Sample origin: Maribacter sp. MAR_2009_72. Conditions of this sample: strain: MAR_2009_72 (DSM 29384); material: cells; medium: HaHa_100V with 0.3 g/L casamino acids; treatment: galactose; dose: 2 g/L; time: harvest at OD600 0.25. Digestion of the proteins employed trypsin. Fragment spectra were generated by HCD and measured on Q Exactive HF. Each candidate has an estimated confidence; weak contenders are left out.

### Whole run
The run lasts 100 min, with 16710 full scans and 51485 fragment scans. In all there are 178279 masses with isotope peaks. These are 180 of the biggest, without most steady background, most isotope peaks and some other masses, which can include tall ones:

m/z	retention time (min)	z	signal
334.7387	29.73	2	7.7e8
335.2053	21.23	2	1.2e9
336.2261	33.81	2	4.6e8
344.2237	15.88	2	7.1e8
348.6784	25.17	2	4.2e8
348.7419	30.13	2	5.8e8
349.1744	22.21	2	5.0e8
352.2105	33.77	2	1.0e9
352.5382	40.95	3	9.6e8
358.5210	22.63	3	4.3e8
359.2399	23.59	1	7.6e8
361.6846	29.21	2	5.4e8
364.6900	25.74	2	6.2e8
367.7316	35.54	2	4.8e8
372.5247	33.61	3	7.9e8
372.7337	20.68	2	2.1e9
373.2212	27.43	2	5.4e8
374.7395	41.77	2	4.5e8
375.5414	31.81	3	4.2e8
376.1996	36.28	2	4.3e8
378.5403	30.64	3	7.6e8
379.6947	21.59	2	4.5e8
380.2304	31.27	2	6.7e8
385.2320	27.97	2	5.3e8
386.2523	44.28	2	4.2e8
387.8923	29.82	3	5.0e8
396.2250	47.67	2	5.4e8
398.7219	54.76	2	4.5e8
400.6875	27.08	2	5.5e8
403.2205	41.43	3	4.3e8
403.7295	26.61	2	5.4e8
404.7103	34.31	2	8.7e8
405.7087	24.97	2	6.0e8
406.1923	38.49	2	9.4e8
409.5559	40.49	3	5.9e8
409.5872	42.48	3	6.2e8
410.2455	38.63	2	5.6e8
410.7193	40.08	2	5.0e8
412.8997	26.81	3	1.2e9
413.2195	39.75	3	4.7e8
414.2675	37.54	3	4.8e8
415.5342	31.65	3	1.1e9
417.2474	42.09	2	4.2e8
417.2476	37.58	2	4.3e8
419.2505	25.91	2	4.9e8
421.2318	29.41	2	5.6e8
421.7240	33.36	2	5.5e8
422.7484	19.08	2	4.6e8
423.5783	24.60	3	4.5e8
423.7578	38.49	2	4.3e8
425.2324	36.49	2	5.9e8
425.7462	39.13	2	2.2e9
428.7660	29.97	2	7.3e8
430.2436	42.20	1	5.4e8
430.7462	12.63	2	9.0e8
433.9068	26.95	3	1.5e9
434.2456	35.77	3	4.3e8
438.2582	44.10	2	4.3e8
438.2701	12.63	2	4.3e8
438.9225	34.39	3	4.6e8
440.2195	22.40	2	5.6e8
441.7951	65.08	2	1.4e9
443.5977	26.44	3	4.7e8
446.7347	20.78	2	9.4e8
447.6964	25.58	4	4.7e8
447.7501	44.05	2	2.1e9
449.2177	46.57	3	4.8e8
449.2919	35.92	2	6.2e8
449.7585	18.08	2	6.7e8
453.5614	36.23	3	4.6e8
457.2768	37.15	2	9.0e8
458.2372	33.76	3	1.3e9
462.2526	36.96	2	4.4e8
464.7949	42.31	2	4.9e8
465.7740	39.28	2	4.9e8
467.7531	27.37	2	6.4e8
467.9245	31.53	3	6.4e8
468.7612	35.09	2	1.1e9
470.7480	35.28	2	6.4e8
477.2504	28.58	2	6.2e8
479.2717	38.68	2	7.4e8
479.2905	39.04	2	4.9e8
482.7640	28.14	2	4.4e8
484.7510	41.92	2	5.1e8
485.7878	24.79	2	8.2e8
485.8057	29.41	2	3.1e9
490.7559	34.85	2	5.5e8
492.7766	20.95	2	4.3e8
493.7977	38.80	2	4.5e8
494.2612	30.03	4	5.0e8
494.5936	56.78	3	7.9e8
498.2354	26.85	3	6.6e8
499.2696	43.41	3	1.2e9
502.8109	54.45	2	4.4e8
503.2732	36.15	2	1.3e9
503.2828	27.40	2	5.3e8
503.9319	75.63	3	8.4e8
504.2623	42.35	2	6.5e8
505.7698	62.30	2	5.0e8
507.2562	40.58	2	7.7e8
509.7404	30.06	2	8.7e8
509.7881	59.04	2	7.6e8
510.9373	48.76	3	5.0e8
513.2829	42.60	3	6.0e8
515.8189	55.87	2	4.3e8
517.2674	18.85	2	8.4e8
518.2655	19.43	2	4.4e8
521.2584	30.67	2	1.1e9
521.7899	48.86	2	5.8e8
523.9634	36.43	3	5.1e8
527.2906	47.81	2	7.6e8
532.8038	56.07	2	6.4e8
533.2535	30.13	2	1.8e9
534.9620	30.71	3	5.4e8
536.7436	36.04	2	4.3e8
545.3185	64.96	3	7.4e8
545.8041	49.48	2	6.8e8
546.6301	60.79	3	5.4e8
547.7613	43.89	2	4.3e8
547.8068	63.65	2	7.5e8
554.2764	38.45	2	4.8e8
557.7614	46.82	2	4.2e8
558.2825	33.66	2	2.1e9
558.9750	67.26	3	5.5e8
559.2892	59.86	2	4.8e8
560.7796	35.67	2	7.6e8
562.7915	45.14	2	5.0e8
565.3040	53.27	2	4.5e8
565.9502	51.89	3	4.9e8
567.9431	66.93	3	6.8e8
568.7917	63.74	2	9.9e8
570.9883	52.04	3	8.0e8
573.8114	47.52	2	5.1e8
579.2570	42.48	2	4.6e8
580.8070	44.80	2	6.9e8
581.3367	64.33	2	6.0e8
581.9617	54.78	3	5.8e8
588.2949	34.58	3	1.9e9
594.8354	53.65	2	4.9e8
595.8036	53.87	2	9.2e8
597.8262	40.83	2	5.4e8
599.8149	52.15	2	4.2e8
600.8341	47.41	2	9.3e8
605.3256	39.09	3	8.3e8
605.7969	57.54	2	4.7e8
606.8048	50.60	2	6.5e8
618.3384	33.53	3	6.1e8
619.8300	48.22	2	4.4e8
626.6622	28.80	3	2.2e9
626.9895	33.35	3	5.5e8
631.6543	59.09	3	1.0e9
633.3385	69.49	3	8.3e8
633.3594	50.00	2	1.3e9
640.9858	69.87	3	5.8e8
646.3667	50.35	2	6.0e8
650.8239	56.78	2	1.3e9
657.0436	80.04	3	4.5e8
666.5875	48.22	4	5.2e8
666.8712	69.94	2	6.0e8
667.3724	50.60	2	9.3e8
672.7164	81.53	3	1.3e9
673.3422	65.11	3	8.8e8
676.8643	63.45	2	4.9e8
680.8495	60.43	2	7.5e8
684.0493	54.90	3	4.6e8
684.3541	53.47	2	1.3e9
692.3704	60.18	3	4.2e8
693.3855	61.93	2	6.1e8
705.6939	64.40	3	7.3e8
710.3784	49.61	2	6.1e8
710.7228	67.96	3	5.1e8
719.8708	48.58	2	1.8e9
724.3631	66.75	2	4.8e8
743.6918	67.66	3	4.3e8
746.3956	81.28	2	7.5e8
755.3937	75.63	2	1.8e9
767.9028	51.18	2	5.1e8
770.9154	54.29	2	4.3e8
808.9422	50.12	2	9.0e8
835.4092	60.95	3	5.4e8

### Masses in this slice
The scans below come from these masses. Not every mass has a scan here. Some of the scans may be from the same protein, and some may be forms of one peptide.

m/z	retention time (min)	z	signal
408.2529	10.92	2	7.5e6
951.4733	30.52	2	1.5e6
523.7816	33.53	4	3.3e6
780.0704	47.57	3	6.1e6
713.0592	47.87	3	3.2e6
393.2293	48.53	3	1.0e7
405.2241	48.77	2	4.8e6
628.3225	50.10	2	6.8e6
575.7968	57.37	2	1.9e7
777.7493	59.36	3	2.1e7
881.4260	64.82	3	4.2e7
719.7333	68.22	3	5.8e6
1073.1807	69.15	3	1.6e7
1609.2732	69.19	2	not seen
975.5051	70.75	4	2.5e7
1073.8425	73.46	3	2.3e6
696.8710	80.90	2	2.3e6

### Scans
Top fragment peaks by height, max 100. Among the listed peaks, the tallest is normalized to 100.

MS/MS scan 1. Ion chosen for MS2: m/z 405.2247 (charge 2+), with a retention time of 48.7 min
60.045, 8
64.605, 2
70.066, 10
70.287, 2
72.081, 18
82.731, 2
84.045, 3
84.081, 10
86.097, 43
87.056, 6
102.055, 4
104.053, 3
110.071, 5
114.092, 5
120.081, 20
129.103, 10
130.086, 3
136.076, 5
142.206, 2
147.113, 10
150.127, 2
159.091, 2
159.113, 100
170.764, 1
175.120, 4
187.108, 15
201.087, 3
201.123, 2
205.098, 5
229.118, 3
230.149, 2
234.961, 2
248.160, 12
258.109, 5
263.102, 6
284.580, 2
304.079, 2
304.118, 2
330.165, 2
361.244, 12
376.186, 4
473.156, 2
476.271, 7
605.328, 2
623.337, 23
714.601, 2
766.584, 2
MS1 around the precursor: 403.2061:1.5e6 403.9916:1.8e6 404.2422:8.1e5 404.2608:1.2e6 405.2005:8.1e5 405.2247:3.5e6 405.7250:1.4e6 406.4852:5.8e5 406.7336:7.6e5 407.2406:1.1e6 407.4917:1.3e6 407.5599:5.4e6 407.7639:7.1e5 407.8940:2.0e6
Peak identities: 147.113 y1+ +K, 248.160 y2+ +T, 361.244 y3+ +L, 476.271 y4+ +D, 623.337 y5+ +F, 187.108 b2+ +SV, 129.103 y1-H2O+, 130.086 y1-NH3+, 230.149 y2-H2O+, 605.328 y5-H2O+, 60.045 a1+, 159.113 a2+, 201.123 DL-CO internal, 229.118 DL internal, 263.102 FD internal, 330.165 DLT internal, 376.186 FDL internal, 72.081 immonium V, 84.081 immonium K-NH3, 86.097 immonium L/I, 120.081 immonium F
Top candidate: SVFDLTK (0.99)

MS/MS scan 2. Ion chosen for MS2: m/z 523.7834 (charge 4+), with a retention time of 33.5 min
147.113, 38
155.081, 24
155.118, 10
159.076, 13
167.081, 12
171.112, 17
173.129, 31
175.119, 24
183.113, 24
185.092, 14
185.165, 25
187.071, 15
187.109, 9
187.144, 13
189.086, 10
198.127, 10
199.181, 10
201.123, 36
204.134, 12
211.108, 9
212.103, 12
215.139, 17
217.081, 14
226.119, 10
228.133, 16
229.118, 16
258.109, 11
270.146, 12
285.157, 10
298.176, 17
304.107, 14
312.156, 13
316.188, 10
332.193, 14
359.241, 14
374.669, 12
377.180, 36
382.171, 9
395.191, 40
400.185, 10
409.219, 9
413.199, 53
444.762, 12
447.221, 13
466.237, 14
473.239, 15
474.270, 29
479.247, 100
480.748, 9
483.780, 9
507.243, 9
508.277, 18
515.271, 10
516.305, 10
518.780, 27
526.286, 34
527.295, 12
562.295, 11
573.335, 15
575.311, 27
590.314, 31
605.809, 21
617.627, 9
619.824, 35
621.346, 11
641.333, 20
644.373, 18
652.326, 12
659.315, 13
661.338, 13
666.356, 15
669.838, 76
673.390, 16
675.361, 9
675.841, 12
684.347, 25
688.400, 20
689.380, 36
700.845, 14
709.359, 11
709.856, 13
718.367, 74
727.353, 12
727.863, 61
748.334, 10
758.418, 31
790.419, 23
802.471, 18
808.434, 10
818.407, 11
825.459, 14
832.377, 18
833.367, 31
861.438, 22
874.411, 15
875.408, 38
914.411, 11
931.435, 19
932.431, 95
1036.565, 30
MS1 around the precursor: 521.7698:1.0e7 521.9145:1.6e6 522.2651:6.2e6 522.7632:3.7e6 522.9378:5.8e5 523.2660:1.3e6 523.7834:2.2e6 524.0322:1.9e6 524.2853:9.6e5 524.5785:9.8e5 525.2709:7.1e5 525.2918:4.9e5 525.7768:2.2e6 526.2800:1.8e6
Peak identities: 147.113 y1+ +K, 332.193 y3+ +NA, 447.221 y4+ +D, 575.311 y5+ +K, 688.400 y6+ +I, 825.459 y7+ +H, 1036.565 y9+ +PN, 518.780 y9++, 562.295 y10++ +S, 605.809 y11++ +S, 641.333 y12++ +A, 669.838 y13++ +G, 718.367 y14++ +P, 479.247 y14+++, 229.118 b2+ +EV, 808.434 y7-NH3+, 661.338 y13-NH3++, 709.359 y14-H2O++, 709.856 y14-NH3++, 211.108 b2-H2O+, 312.156 b3-H2O+, 413.199 b4-H2O+, 526.286 b5-H2O+, 201.123 a2+, 226.119 PGA internal, 298.176 TTI-H2O internal, 316.188 TTI internal, 400.185 PGASS internal
Top candidate: EVTTIIPGASSPNHIKDNAK (0.99)

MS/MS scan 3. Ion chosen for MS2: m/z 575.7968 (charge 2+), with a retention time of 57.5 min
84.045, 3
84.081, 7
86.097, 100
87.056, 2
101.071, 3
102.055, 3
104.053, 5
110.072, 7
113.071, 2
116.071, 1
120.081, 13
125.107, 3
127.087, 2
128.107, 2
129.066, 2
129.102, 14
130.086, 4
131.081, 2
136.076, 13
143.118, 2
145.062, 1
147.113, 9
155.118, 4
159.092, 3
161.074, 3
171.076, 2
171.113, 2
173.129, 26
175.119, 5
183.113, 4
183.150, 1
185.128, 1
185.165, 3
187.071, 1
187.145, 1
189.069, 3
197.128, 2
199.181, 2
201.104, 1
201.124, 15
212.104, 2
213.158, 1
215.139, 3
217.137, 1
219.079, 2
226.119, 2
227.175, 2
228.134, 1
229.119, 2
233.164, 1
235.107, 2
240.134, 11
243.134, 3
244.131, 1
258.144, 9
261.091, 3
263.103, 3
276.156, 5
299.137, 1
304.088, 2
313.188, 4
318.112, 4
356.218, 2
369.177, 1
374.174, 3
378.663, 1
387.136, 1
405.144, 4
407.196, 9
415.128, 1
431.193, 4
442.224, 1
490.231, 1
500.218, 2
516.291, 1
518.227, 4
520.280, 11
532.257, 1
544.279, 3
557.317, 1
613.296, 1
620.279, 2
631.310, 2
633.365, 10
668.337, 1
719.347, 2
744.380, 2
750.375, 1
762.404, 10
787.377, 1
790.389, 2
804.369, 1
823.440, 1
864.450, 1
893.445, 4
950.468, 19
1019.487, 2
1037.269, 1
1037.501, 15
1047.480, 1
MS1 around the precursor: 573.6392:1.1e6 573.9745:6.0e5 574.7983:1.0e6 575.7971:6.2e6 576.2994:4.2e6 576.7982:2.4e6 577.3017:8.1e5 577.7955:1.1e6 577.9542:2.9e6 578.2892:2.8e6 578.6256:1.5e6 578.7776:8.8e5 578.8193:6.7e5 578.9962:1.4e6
Peak identities: 147.113 y1+ +K, 276.156 y2+ +E, 407.196 y3+ +M, 520.280 y4+ +L, 633.365 y5+ +I, 762.404 y6+ +E, 893.445 y7+ +M, 950.468 y8+ +G, 1037.501 y9+ +S, 201.124 b2+ +LS, 258.144 b3+ +G, 518.227 b5+ +ME, 631.310 b6+ +I, 129.102 y1-H2O+, 130.086 y1-NH3+, 1019.487 y9-H2O+, 183.113 b2-H2O+, 240.134 b3-H2O+, 500.218 b5-H2O+, 613.296 b6-H2O+, 173.129 a2+, 490.231 a5+, 145.062 SG internal, 161.074 GM-CO internal, 189.069 GM internal, 199.181 IL-CO internal, 215.139 EI-CO internal, 227.175 IL internal, 243.134 EI internal, 261.091 ME internal, 318.112 GME internal, 356.218 EIL internal, 374.174 MEI internal, 405.144 SGME internal, 431.193 GMEI internal, 84.045 immonium E-H2O, 84.081 immonium K-NH3, 86.097 immonium L/I, 102.055 immonium E, 104.053 immonium M
Top candidate: LSGMEILMEK (0.99)

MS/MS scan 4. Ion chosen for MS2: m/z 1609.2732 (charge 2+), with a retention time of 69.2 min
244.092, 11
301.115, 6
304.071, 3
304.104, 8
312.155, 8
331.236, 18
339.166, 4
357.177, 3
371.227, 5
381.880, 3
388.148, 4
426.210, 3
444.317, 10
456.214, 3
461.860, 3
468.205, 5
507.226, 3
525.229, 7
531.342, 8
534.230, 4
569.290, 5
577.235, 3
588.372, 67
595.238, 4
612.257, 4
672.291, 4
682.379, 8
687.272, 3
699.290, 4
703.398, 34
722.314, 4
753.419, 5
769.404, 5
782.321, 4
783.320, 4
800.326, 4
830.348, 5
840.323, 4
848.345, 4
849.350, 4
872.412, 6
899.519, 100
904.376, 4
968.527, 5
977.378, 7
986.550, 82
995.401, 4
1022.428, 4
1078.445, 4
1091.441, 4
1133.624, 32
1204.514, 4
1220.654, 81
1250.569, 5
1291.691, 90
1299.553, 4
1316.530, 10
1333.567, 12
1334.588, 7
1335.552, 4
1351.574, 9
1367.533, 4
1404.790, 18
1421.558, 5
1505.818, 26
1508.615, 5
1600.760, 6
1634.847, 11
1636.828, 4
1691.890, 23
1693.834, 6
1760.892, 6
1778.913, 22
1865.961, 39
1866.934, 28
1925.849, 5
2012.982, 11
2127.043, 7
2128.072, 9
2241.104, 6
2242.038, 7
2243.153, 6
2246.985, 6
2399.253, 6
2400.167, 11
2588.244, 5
Peak identities: 331.236 y3+ +IAK, 444.317 y4+ +L, 531.342 y5+ +S, 588.372 y6+ +G, 703.398 y7+ +D, 899.519 y9+ +PV, 986.550 y10+ +S, 1133.624 y11+ +F, 1220.654 y12+ +S, 1291.691 y13+ +A, 1404.790 y14+ +I, 1505.818 y15+ +T, 1634.847 y16+ +E, 1691.890 y17+ +G, 1778.913 y18+ +S, 1865.961 y19+ +S, 2127.043 y21+ +NF, 2241.104 y22+ +N, 357.177 b3+ +EIN, 1204.514 b12+, 1351.574 b13+ +F, 1925.849 b19+, 968.527 y10-H2O+, 1760.892 y18-H2O+, 339.166 b3-H2O+, 468.205 b4-H2O+, 525.229 b5-H2O+, 612.257 b6-H2O+, 699.290 b7-H2O+, 1333.567 b13-H2O+, 1508.615 b15-NH3+, 244.092 NE internal, 301.115 NEG internal, 312.155 PVD internal, 371.227 GSLI internal, 388.148 NEGS internal, 569.290 PVDGSL internal
Top candidate: EINEGSSTGTNNFSSGETIASFSPVDGSLIAK via the M+1 peak (0.99)

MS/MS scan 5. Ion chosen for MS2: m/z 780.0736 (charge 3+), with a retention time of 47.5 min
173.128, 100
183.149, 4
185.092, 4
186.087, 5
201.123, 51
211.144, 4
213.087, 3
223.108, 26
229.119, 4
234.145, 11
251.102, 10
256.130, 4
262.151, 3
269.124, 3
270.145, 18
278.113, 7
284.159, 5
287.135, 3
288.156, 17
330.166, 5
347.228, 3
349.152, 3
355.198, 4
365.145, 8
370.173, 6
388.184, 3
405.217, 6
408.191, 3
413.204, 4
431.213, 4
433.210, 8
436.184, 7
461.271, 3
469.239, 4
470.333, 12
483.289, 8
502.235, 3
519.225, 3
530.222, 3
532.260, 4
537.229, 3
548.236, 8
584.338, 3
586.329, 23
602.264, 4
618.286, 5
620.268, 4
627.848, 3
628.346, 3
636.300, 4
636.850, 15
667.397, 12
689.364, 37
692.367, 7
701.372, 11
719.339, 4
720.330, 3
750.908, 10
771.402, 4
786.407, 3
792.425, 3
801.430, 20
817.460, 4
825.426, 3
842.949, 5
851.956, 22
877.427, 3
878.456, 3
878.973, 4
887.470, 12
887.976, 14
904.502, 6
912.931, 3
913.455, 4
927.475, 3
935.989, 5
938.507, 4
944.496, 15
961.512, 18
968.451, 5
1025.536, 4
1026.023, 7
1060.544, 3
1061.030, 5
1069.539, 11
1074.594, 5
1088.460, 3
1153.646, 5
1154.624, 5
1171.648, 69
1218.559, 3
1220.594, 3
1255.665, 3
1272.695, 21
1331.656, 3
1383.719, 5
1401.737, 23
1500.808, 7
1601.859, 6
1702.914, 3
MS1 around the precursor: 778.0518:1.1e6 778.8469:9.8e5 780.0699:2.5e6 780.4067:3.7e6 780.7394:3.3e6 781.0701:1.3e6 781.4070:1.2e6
Peak identities: 234.145 y2+ +SK, 347.228 y3+ +L, 461.271 y4+ +N, 689.364 y6+ +PM, 817.460 y7+ +K, 961.512 y9+ +GS, 1074.594 y10+ +L, 1171.648 y11+ +P, 586.329 y11++, 1272.695 y12+ +T, 636.850 y12++, 1401.737 y13+ +E, 701.372 y13++, 1500.808 y14+ +V, 750.908 y14++, 1601.859 y15+ +T, 801.430 y15++, 1702.914 y16+ +T, 851.956 y16++, 887.470 y17++ +A, 944.496 y18++ +N, 1026.023 y19++ +Y, 1069.539 y20++ +S, 201.123 b2+ +SL, 288.156 b3+ +S, 636.300 b6+ +YNA, 825.426 b16++, 1153.646 y11-H2O+, 1154.624 y11-NH3+, 1255.665 y12-NH3+, 627.848 y12-H2O++, 1383.719 y13-H2O+, 692.367 y13-H2O++, 792.425 y15-H2O++, 842.949 y16-H2O++, 935.989 y18-NH3++, 1060.544 y20-H2O++, 1061.030 y20-NH3++, 270.145 b3-H2O+, 433.210 b4-H2O+, 548.236 b5-NH3+, 618.286 b6-H2O+, 719.339 b7-H2O+, 173.128 a2+, 183.149 PL-CO internal, 186.087 NA internal, 211.144 PL internal, 223.108 SY-CO internal, 229.119 VE internal, 251.102 SY internal, 269.124 NAT-H2O internal, 278.113 YN internal, 287.135 NAT internal, 330.166 TVE internal, 349.152 YNA internal, 355.198 PLGS internal, 365.145 SYN internal, 388.184 NATT internal, 431.213 TTVE internal, 436.184 SYNA internal, 483.289 PLGSK internal, 628.346 y12-H2O++ isotope, 887.976 y17++ isotope
Top candidate: SLSYNATTVETPLGSKPMNLSK (0.99)

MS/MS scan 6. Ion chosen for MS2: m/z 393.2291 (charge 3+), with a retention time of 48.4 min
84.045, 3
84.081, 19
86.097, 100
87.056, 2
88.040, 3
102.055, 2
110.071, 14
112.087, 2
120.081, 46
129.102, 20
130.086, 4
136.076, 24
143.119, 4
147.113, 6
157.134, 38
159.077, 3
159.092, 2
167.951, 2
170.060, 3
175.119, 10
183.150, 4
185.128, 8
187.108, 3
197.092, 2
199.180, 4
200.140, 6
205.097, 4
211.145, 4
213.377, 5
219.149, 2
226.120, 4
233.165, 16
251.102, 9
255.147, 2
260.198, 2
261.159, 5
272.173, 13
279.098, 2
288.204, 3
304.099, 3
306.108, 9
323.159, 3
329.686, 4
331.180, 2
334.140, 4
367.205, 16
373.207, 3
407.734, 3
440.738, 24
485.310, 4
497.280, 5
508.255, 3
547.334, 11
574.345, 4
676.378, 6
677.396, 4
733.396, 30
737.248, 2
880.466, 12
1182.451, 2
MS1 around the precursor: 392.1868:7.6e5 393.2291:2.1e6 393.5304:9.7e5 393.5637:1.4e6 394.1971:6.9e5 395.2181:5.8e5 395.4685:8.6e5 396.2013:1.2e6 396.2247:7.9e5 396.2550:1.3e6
Peak identities: 175.119 y1+ +R, 272.173 y2+ +P, 547.334 y4+ +FK, 676.378 y5+ +E, 733.396 y6+ +G, 367.205 y6++, 880.466 y7+ +F, 440.738 y7++, 497.280 y8++ +I, 185.128 b2+ +AL, 255.147 y2-NH3+, 329.686 y5-H2O++, 157.134 a2+, 205.097 FG internal, 233.165 IF-CO internal, 261.159 IF internal, 334.140 FGE internal, 84.045 immonium E-H2O, 84.081 immonium K-NH3, 86.097 immonium L/I, 102.055 immonium E, 112.087 immonium R-NH3, 120.081 immonium F
Top candidate: ALIFGEFKPR (0.99)

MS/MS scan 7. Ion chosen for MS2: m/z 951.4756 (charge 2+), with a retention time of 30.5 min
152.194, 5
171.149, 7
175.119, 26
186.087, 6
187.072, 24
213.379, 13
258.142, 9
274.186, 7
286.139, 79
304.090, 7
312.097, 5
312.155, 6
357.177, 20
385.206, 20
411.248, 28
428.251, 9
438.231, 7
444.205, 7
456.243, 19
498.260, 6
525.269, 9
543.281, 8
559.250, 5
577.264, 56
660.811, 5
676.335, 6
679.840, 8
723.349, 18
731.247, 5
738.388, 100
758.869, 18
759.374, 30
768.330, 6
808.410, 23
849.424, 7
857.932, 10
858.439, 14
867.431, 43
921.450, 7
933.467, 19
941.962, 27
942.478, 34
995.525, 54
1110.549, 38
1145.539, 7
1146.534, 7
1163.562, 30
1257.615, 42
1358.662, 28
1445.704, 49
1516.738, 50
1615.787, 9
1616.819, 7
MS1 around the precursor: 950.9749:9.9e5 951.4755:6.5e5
Peak identities: no ion series assigned
Top candidate: no reliable match

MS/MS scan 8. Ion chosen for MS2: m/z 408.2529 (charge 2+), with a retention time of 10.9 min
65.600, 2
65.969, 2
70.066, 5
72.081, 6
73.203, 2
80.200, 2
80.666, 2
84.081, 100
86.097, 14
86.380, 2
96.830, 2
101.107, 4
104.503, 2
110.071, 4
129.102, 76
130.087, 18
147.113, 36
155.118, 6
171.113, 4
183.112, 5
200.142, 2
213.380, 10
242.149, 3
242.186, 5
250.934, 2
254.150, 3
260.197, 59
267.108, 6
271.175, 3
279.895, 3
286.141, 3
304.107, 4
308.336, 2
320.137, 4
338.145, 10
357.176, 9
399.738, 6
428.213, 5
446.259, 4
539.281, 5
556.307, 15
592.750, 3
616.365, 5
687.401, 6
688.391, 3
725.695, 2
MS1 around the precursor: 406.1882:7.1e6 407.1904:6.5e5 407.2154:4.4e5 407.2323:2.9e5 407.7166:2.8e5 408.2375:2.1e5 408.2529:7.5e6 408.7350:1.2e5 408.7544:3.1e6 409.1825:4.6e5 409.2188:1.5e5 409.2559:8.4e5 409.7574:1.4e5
Peak identities: 147.113 y1+ +K, 260.197 y2+ +I, 446.259 y4+ +AD, 616.365 y6+ +AV, 687.401 y7+ +A, 200.142 b2+ +KA, 271.175 b3+ +A, 556.307 b6+ +VAD, 129.102 y1-H2O+, 130.087 y1-NH3+, 242.186 y2-H2O+, 183.112 b2-NH3+, 254.150 b3-NH3+, 539.281 b6-NH3+, 101.107 a1+, 399.738 p-NH3++, 171.113 AV internal, 242.149 AAV internal, 286.141 VAD internal, 357.176 AVAD internal, 72.081 immonium V, 84.081 immonium K-NH3, 86.097 immonium L/I
Top candidate: KAAVADIK (0.99)

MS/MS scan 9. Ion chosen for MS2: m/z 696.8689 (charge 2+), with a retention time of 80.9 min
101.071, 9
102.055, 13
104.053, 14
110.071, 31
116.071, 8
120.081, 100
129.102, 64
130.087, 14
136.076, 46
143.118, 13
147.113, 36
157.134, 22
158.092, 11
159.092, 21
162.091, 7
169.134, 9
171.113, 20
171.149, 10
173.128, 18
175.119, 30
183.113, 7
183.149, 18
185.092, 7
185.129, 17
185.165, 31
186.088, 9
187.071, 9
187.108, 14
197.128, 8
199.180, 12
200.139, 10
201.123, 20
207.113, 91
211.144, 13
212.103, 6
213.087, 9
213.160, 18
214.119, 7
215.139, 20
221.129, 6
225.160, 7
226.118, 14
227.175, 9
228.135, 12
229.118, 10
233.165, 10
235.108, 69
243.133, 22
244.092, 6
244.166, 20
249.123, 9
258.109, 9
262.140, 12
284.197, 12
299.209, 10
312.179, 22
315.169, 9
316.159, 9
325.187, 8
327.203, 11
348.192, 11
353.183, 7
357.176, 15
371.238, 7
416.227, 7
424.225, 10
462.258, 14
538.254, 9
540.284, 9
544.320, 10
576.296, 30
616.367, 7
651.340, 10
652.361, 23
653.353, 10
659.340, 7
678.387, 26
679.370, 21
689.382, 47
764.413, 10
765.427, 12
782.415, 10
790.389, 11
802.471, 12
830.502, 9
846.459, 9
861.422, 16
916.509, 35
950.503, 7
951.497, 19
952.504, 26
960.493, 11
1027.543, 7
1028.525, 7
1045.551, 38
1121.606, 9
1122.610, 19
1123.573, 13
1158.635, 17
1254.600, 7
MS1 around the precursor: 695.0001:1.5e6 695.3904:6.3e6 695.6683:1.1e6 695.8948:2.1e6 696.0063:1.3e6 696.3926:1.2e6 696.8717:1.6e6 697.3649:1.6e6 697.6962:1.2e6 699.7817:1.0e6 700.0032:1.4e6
Peak identities: 147.113 y1+ +K, 262.140 y2+ +D, 462.258 y4+ +SL, 576.296 y5+ +N, 689.382 y6+ +L, 802.471 y7+ +I, 916.509 y8+ +N, 1045.551 y9+ +E, 1158.635 y10+ +I, 653.353 y11++ +F, 235.108 b2+ +SF, 348.192 b3+ +I, 129.102 y1-H2O+, 130.087 y1-NH3+, 1027.543 y9-H2O+, 1028.525 y9-NH3+, 207.113 a2+, 315.169 LNS internal, 357.176 IEN internal, 102.055 immonium E, 120.081 immonium F
Top candidate: SFIENILNSLDK (0.90)
Probably mixed in: LGVGLWLLDFEK (2+, m/z 695.39): 171.113 b2+, 327.203 b4+, 538.254 y4+, 764.413 y6+, 950.503 y7+

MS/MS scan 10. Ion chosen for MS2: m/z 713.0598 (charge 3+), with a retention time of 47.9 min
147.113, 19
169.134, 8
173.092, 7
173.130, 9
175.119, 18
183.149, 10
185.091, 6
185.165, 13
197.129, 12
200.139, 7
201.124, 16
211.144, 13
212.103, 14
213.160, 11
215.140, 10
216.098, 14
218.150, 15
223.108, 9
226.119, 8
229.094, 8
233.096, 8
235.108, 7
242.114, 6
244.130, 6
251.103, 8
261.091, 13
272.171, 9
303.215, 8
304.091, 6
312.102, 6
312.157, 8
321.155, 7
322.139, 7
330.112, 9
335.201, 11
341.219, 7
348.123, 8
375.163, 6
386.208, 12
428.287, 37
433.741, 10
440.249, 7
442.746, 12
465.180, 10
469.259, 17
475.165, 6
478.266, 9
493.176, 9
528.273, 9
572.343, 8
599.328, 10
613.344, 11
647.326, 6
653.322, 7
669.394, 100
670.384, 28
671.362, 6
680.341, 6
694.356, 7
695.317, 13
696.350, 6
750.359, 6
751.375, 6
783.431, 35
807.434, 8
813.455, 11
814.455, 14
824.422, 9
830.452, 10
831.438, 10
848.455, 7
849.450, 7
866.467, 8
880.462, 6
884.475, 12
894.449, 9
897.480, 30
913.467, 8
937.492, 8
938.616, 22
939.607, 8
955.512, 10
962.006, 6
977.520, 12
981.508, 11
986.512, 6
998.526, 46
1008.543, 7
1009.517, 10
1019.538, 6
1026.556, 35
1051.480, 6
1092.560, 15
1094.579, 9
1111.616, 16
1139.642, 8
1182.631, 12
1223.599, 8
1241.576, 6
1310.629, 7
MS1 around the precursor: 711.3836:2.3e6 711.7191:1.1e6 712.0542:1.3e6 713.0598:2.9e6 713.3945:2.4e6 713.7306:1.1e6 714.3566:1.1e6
Peak identities: no ion series assigned
Top candidate: unknown

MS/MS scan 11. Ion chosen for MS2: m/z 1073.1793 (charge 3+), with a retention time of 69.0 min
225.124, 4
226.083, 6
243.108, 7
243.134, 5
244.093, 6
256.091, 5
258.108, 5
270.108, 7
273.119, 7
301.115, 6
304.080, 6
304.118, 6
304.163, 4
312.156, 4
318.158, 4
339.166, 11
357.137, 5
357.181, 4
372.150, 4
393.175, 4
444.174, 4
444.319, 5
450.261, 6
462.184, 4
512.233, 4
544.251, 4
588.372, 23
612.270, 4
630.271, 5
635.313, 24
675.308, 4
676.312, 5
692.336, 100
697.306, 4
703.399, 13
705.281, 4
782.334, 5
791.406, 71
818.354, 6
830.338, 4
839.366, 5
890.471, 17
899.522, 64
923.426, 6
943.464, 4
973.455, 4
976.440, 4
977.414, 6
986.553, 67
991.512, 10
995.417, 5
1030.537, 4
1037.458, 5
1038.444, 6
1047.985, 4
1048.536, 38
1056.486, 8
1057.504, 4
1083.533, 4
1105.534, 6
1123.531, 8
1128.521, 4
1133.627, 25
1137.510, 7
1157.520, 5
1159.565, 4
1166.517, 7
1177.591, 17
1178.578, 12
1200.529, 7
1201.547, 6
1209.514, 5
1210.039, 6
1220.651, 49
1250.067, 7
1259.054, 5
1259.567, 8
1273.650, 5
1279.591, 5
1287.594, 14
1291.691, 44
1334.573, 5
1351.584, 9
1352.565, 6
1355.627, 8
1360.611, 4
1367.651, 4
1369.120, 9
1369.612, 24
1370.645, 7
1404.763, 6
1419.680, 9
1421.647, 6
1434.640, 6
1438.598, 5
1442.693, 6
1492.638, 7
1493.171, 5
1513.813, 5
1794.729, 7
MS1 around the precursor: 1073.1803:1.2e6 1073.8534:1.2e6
Peak identities: 444.319 y4+, 588.372 y6+ +GS, 703.399 y7+ +D, 899.522 y9+ +PV, 450.261 y9++, 986.553 y10+ +S, 1133.627 y11+ +F, 1220.651 y12+ +S, 1291.691 y13+ +A, 1404.763 y14+ +I, 243.134 b2+ +EI, 357.181 b3+ +N, 630.271 b6+ +EGS, 818.354 b8+ +ST, 1351.584 b13+, 1438.598 b14+ +S, 225.124 b2-H2O+, 339.166 b3-H2O+, 612.270 b6-H2O+, 1334.573 b13-NH3+, 1794.729 b18-H2O+, 273.119 GTN internal, 301.115 NEG internal, 312.156 PVD internal, 393.175 ASFS internal
Top candidate: EINEGSSTGTNNFSSGETIASFSPVDGSLIAK via the M+1 peak (0.90)

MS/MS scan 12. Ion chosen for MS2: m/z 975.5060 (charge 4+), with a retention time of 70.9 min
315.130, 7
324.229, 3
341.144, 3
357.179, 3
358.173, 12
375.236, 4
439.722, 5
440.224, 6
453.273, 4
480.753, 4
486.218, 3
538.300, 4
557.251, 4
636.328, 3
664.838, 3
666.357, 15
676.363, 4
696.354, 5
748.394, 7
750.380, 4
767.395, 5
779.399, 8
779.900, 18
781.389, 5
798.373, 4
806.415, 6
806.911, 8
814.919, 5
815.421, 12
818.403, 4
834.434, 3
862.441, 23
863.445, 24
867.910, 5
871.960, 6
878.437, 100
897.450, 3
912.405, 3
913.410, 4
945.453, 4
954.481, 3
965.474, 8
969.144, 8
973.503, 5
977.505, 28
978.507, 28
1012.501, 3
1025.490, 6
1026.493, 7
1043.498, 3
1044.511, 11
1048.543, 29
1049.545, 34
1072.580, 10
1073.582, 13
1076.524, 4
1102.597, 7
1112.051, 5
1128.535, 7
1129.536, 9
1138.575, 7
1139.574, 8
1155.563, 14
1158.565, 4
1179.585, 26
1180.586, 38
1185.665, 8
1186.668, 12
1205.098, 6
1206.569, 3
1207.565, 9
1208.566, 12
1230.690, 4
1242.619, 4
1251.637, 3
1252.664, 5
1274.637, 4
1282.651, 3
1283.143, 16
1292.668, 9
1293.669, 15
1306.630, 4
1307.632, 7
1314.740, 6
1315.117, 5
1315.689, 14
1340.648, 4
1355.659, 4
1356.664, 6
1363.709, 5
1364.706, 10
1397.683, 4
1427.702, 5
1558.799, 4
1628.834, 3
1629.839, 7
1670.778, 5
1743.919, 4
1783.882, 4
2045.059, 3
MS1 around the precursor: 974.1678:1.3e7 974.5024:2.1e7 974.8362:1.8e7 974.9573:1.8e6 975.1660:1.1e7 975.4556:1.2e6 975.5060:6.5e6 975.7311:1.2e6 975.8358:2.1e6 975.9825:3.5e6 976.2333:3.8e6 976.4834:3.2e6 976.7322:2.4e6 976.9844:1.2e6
Peak identities: no ion series assigned
Top candidate: no reliable match
Some peaks fit a peptide that may have been co-isolated: TFRETLNPILENEAIMAVPDQYSIR (3+, m/z 974.17): 375.236 y3+, 538.300 y4+, 666.357 y5+, 748.394 b6+, 781.389 y6+, 862.441 b7+, 878.437 y7+, 977.505 y8+, 1048.543 y9+, 1072.580 b9+, 1179.585 y10+, 1185.665 b10+, 1292.668 y11+, 1363.709 y12+, 1628.834 b14+

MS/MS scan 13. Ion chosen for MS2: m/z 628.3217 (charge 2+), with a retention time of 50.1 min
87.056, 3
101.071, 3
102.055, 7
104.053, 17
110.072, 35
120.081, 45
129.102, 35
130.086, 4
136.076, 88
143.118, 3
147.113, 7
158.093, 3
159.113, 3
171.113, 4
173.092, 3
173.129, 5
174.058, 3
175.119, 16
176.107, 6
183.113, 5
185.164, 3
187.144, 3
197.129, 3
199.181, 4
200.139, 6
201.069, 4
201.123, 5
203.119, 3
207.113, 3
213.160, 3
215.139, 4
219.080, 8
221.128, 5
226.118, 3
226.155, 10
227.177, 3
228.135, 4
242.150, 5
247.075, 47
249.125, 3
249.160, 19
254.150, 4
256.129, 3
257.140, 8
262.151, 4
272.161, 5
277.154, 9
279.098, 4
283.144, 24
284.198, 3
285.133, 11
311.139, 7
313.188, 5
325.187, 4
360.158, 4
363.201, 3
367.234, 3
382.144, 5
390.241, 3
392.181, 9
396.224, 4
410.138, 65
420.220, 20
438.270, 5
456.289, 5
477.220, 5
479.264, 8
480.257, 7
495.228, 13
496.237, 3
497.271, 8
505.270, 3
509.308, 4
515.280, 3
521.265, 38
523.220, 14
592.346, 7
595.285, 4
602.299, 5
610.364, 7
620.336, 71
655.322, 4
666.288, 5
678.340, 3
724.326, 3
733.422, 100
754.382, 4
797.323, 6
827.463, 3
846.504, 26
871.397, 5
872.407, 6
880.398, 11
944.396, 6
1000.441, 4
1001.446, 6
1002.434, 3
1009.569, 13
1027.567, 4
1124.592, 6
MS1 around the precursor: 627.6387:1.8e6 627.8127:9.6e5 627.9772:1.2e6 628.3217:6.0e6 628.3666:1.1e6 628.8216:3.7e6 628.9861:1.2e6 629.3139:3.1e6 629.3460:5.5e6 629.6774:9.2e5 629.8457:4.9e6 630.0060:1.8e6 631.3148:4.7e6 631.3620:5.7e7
Peak identities: 175.119 y1+ +R, 262.151 y2+ +S, 363.201 y3+ +T, 420.220 y4+ +G, 521.265 y5+ +T, 620.336 y6+ +V, 733.422 y7+ +I, 846.504 y8+ +I, 1009.569 y9+ +Y, 1124.592 y10+ +D, 247.075 b2+ +MD, 410.138 b3+ +Y, 523.220 b4+ +I, 158.093 y1-NH3+, 219.080 a2+, 382.144 a3+, 495.228 a4+, 173.129 VT-CO internal, 183.113 VT-H2O internal, 185.164 IV-CO internal, 199.181 II-CO internal, 201.123 VT internal, 213.160 IV internal, 227.177 II internal, 249.160 YI-CO internal, 277.154 YI internal, 279.098 DY internal, 390.241 YII internal, 392.181 DYI internal, 104.053 immonium M, 136.076 immonium Y
Top candidate: MDYIIVTGTSR (0.99)

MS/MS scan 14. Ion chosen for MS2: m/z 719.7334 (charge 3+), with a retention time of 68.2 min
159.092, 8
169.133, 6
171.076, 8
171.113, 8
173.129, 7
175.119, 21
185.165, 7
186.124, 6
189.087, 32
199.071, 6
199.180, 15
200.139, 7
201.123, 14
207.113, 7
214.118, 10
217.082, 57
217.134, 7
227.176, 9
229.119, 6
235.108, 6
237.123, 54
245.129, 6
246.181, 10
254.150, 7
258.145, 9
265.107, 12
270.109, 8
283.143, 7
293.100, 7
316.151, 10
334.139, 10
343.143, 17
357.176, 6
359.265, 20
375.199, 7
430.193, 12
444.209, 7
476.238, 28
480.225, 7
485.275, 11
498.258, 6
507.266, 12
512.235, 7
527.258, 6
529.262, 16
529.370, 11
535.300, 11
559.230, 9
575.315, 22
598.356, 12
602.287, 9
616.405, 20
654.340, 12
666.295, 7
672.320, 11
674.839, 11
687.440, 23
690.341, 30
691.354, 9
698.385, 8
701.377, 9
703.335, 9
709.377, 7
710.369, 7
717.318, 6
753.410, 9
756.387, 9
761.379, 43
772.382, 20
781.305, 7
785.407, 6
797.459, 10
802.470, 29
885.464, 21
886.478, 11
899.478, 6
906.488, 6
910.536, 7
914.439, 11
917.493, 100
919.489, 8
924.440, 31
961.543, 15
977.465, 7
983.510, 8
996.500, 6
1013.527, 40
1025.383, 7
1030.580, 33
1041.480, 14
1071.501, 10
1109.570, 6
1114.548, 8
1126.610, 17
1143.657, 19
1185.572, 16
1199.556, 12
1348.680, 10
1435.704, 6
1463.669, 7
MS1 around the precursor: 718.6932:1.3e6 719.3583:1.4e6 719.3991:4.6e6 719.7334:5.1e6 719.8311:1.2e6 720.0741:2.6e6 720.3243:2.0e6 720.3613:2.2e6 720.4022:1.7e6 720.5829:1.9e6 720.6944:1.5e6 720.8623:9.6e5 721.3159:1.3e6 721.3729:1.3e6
Peak identities: 246.181 y2+ +VK, 359.265 y3+ +L, 529.370 y5+ +GI, 616.405 y6+ +S, 687.440 y7+ +A, 802.470 y8+ +D, 917.493 y9+ +D, 1030.580 y10+ +L, 1143.657 y11+ +L, 217.082 b2+ +SE, 316.151 b3+ +V, 430.193 b4+ +N, 529.262 b5+ +V, 772.382 b7+ +KD, 885.464 b8+ +I, 1013.527 b9+ +Q, 507.266 b9++, 1126.610 b10+ +L, 961.543 y18-H2O++, 199.071 b2-H2O+, 512.235 b5-NH3+, 996.500 b9-NH3+, 498.258 b9-H2O++, 189.087 a2+, 171.113 GI internal, 186.124 VN-CO internal, 199.180 LL-CO internal, 201.123 EV-CO internal, 214.118 VN internal, 227.176 LL internal, 229.119 EV internal, 258.145 SGI internal, 357.176 DIQ internal, 485.275 KDIQ internal
Top candidate: SEVNVKDIQLLDDASGILVK via the M+1 peak (0.99)

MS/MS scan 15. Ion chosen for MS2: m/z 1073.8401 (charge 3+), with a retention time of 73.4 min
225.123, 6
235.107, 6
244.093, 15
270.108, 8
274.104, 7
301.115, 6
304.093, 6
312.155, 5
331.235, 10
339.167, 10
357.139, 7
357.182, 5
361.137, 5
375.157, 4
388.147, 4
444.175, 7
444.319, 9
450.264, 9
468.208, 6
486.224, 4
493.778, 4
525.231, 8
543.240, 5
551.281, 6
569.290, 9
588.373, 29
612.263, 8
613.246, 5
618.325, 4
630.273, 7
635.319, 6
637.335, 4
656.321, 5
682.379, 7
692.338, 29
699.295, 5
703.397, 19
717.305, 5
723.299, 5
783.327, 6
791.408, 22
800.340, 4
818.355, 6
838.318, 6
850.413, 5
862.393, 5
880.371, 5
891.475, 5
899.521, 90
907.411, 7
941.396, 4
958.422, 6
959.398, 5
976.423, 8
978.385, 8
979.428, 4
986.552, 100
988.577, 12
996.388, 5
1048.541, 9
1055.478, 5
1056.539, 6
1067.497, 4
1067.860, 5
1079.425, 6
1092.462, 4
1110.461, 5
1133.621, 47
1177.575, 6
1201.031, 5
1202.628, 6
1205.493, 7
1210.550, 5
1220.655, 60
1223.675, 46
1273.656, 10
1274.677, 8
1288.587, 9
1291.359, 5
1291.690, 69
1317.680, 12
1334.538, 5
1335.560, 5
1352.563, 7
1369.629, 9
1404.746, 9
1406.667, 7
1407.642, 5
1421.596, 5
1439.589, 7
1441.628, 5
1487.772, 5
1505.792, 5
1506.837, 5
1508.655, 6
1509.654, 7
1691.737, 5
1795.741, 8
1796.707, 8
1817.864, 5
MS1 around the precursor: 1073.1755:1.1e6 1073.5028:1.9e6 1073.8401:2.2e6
Peak identities: 331.235 y3+ +IAK, 444.319 y4+ +L, 588.373 y6+ +GS, 703.397 y7+ +D, 899.521 y9+ +PV, 450.264 y9++, 986.552 y10+ +S, 493.778 y10++, 1133.621 y11+ +F, 1220.655 y12+ +S, 1291.690 y13+ +A, 357.182 b3+ +EIN, 486.224 b4+ +E, 543.240 b5+ +G, 630.273 b6+ +S, 717.305 b7+ +S, 818.355 b8+ +T, 976.423 b10+ +GT, 1205.493 b12+ +NN(deam), 1352.563 b13+ +F, 1439.589 b14+ +S, 225.123 b2-H2O+, 339.167 b3-H2O+, 468.208 b4-H2O+, 525.231 b5-H2O+, 612.263 b6-H2O+, 613.246 b6-NH3+, 699.295 b7-H2O+, 800.340 b8-H2O+, 959.398 b10-NH3+, 1421.596 b14-H2O+, 1795.741 b18-H2O+, 1796.707 b18-NH3+, 1067.497 p-NH3+++, 235.107 FS internal, 244.093 NE internal, 274.104 EGS internal, 301.115 NEG internal, 312.155 PVD internal, 361.137 EGSS internal, 388.147 NEGS internal, 569.290 PVDGSL internal
Top candidate: EINEGSSTGTNN(deam)FSSGETIASFSPVDGSLIAK via the M+2 peak (0.55) or EINEGSSTGTN(deam)NFSSGETIASFSPVDGSLIAK via the M+2 peak (0.30)

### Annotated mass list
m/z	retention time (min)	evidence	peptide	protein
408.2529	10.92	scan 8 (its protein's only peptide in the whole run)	KAAVADIK	atpF (rests on one peptide)
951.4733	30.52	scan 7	no label	-
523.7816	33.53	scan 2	EVTTIIPGASSPNHIKDNAK	-
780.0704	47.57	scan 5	SLSYNATTVETPLGSKPMNLSK	-
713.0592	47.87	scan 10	no label	-
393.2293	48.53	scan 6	ALIFGEFKPR	-
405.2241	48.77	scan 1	SVFDLTK	-
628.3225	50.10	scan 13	MDYIIVTGTSR	-
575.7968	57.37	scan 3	LSGMEILMEK	-
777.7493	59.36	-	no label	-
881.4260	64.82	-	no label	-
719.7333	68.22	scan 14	SEVNVKDIQLLDDASGILVK via the M+1 peak	-
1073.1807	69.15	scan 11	EINEGSSTGTNNFSSGETIASFSPVDGSLIAK via the M+1 peak	-
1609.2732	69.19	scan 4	EINEGSSTGTNNFSSGETIASFSPVDGSLIAK via the M+1 peak	-
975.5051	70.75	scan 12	no label	-
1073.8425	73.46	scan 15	EINEGSSTGTNN(deam)FSSGETIASFSPVDGSLIAK via the M+2 peak (uncertain)	-
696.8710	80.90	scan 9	SFIENILNSLDK	-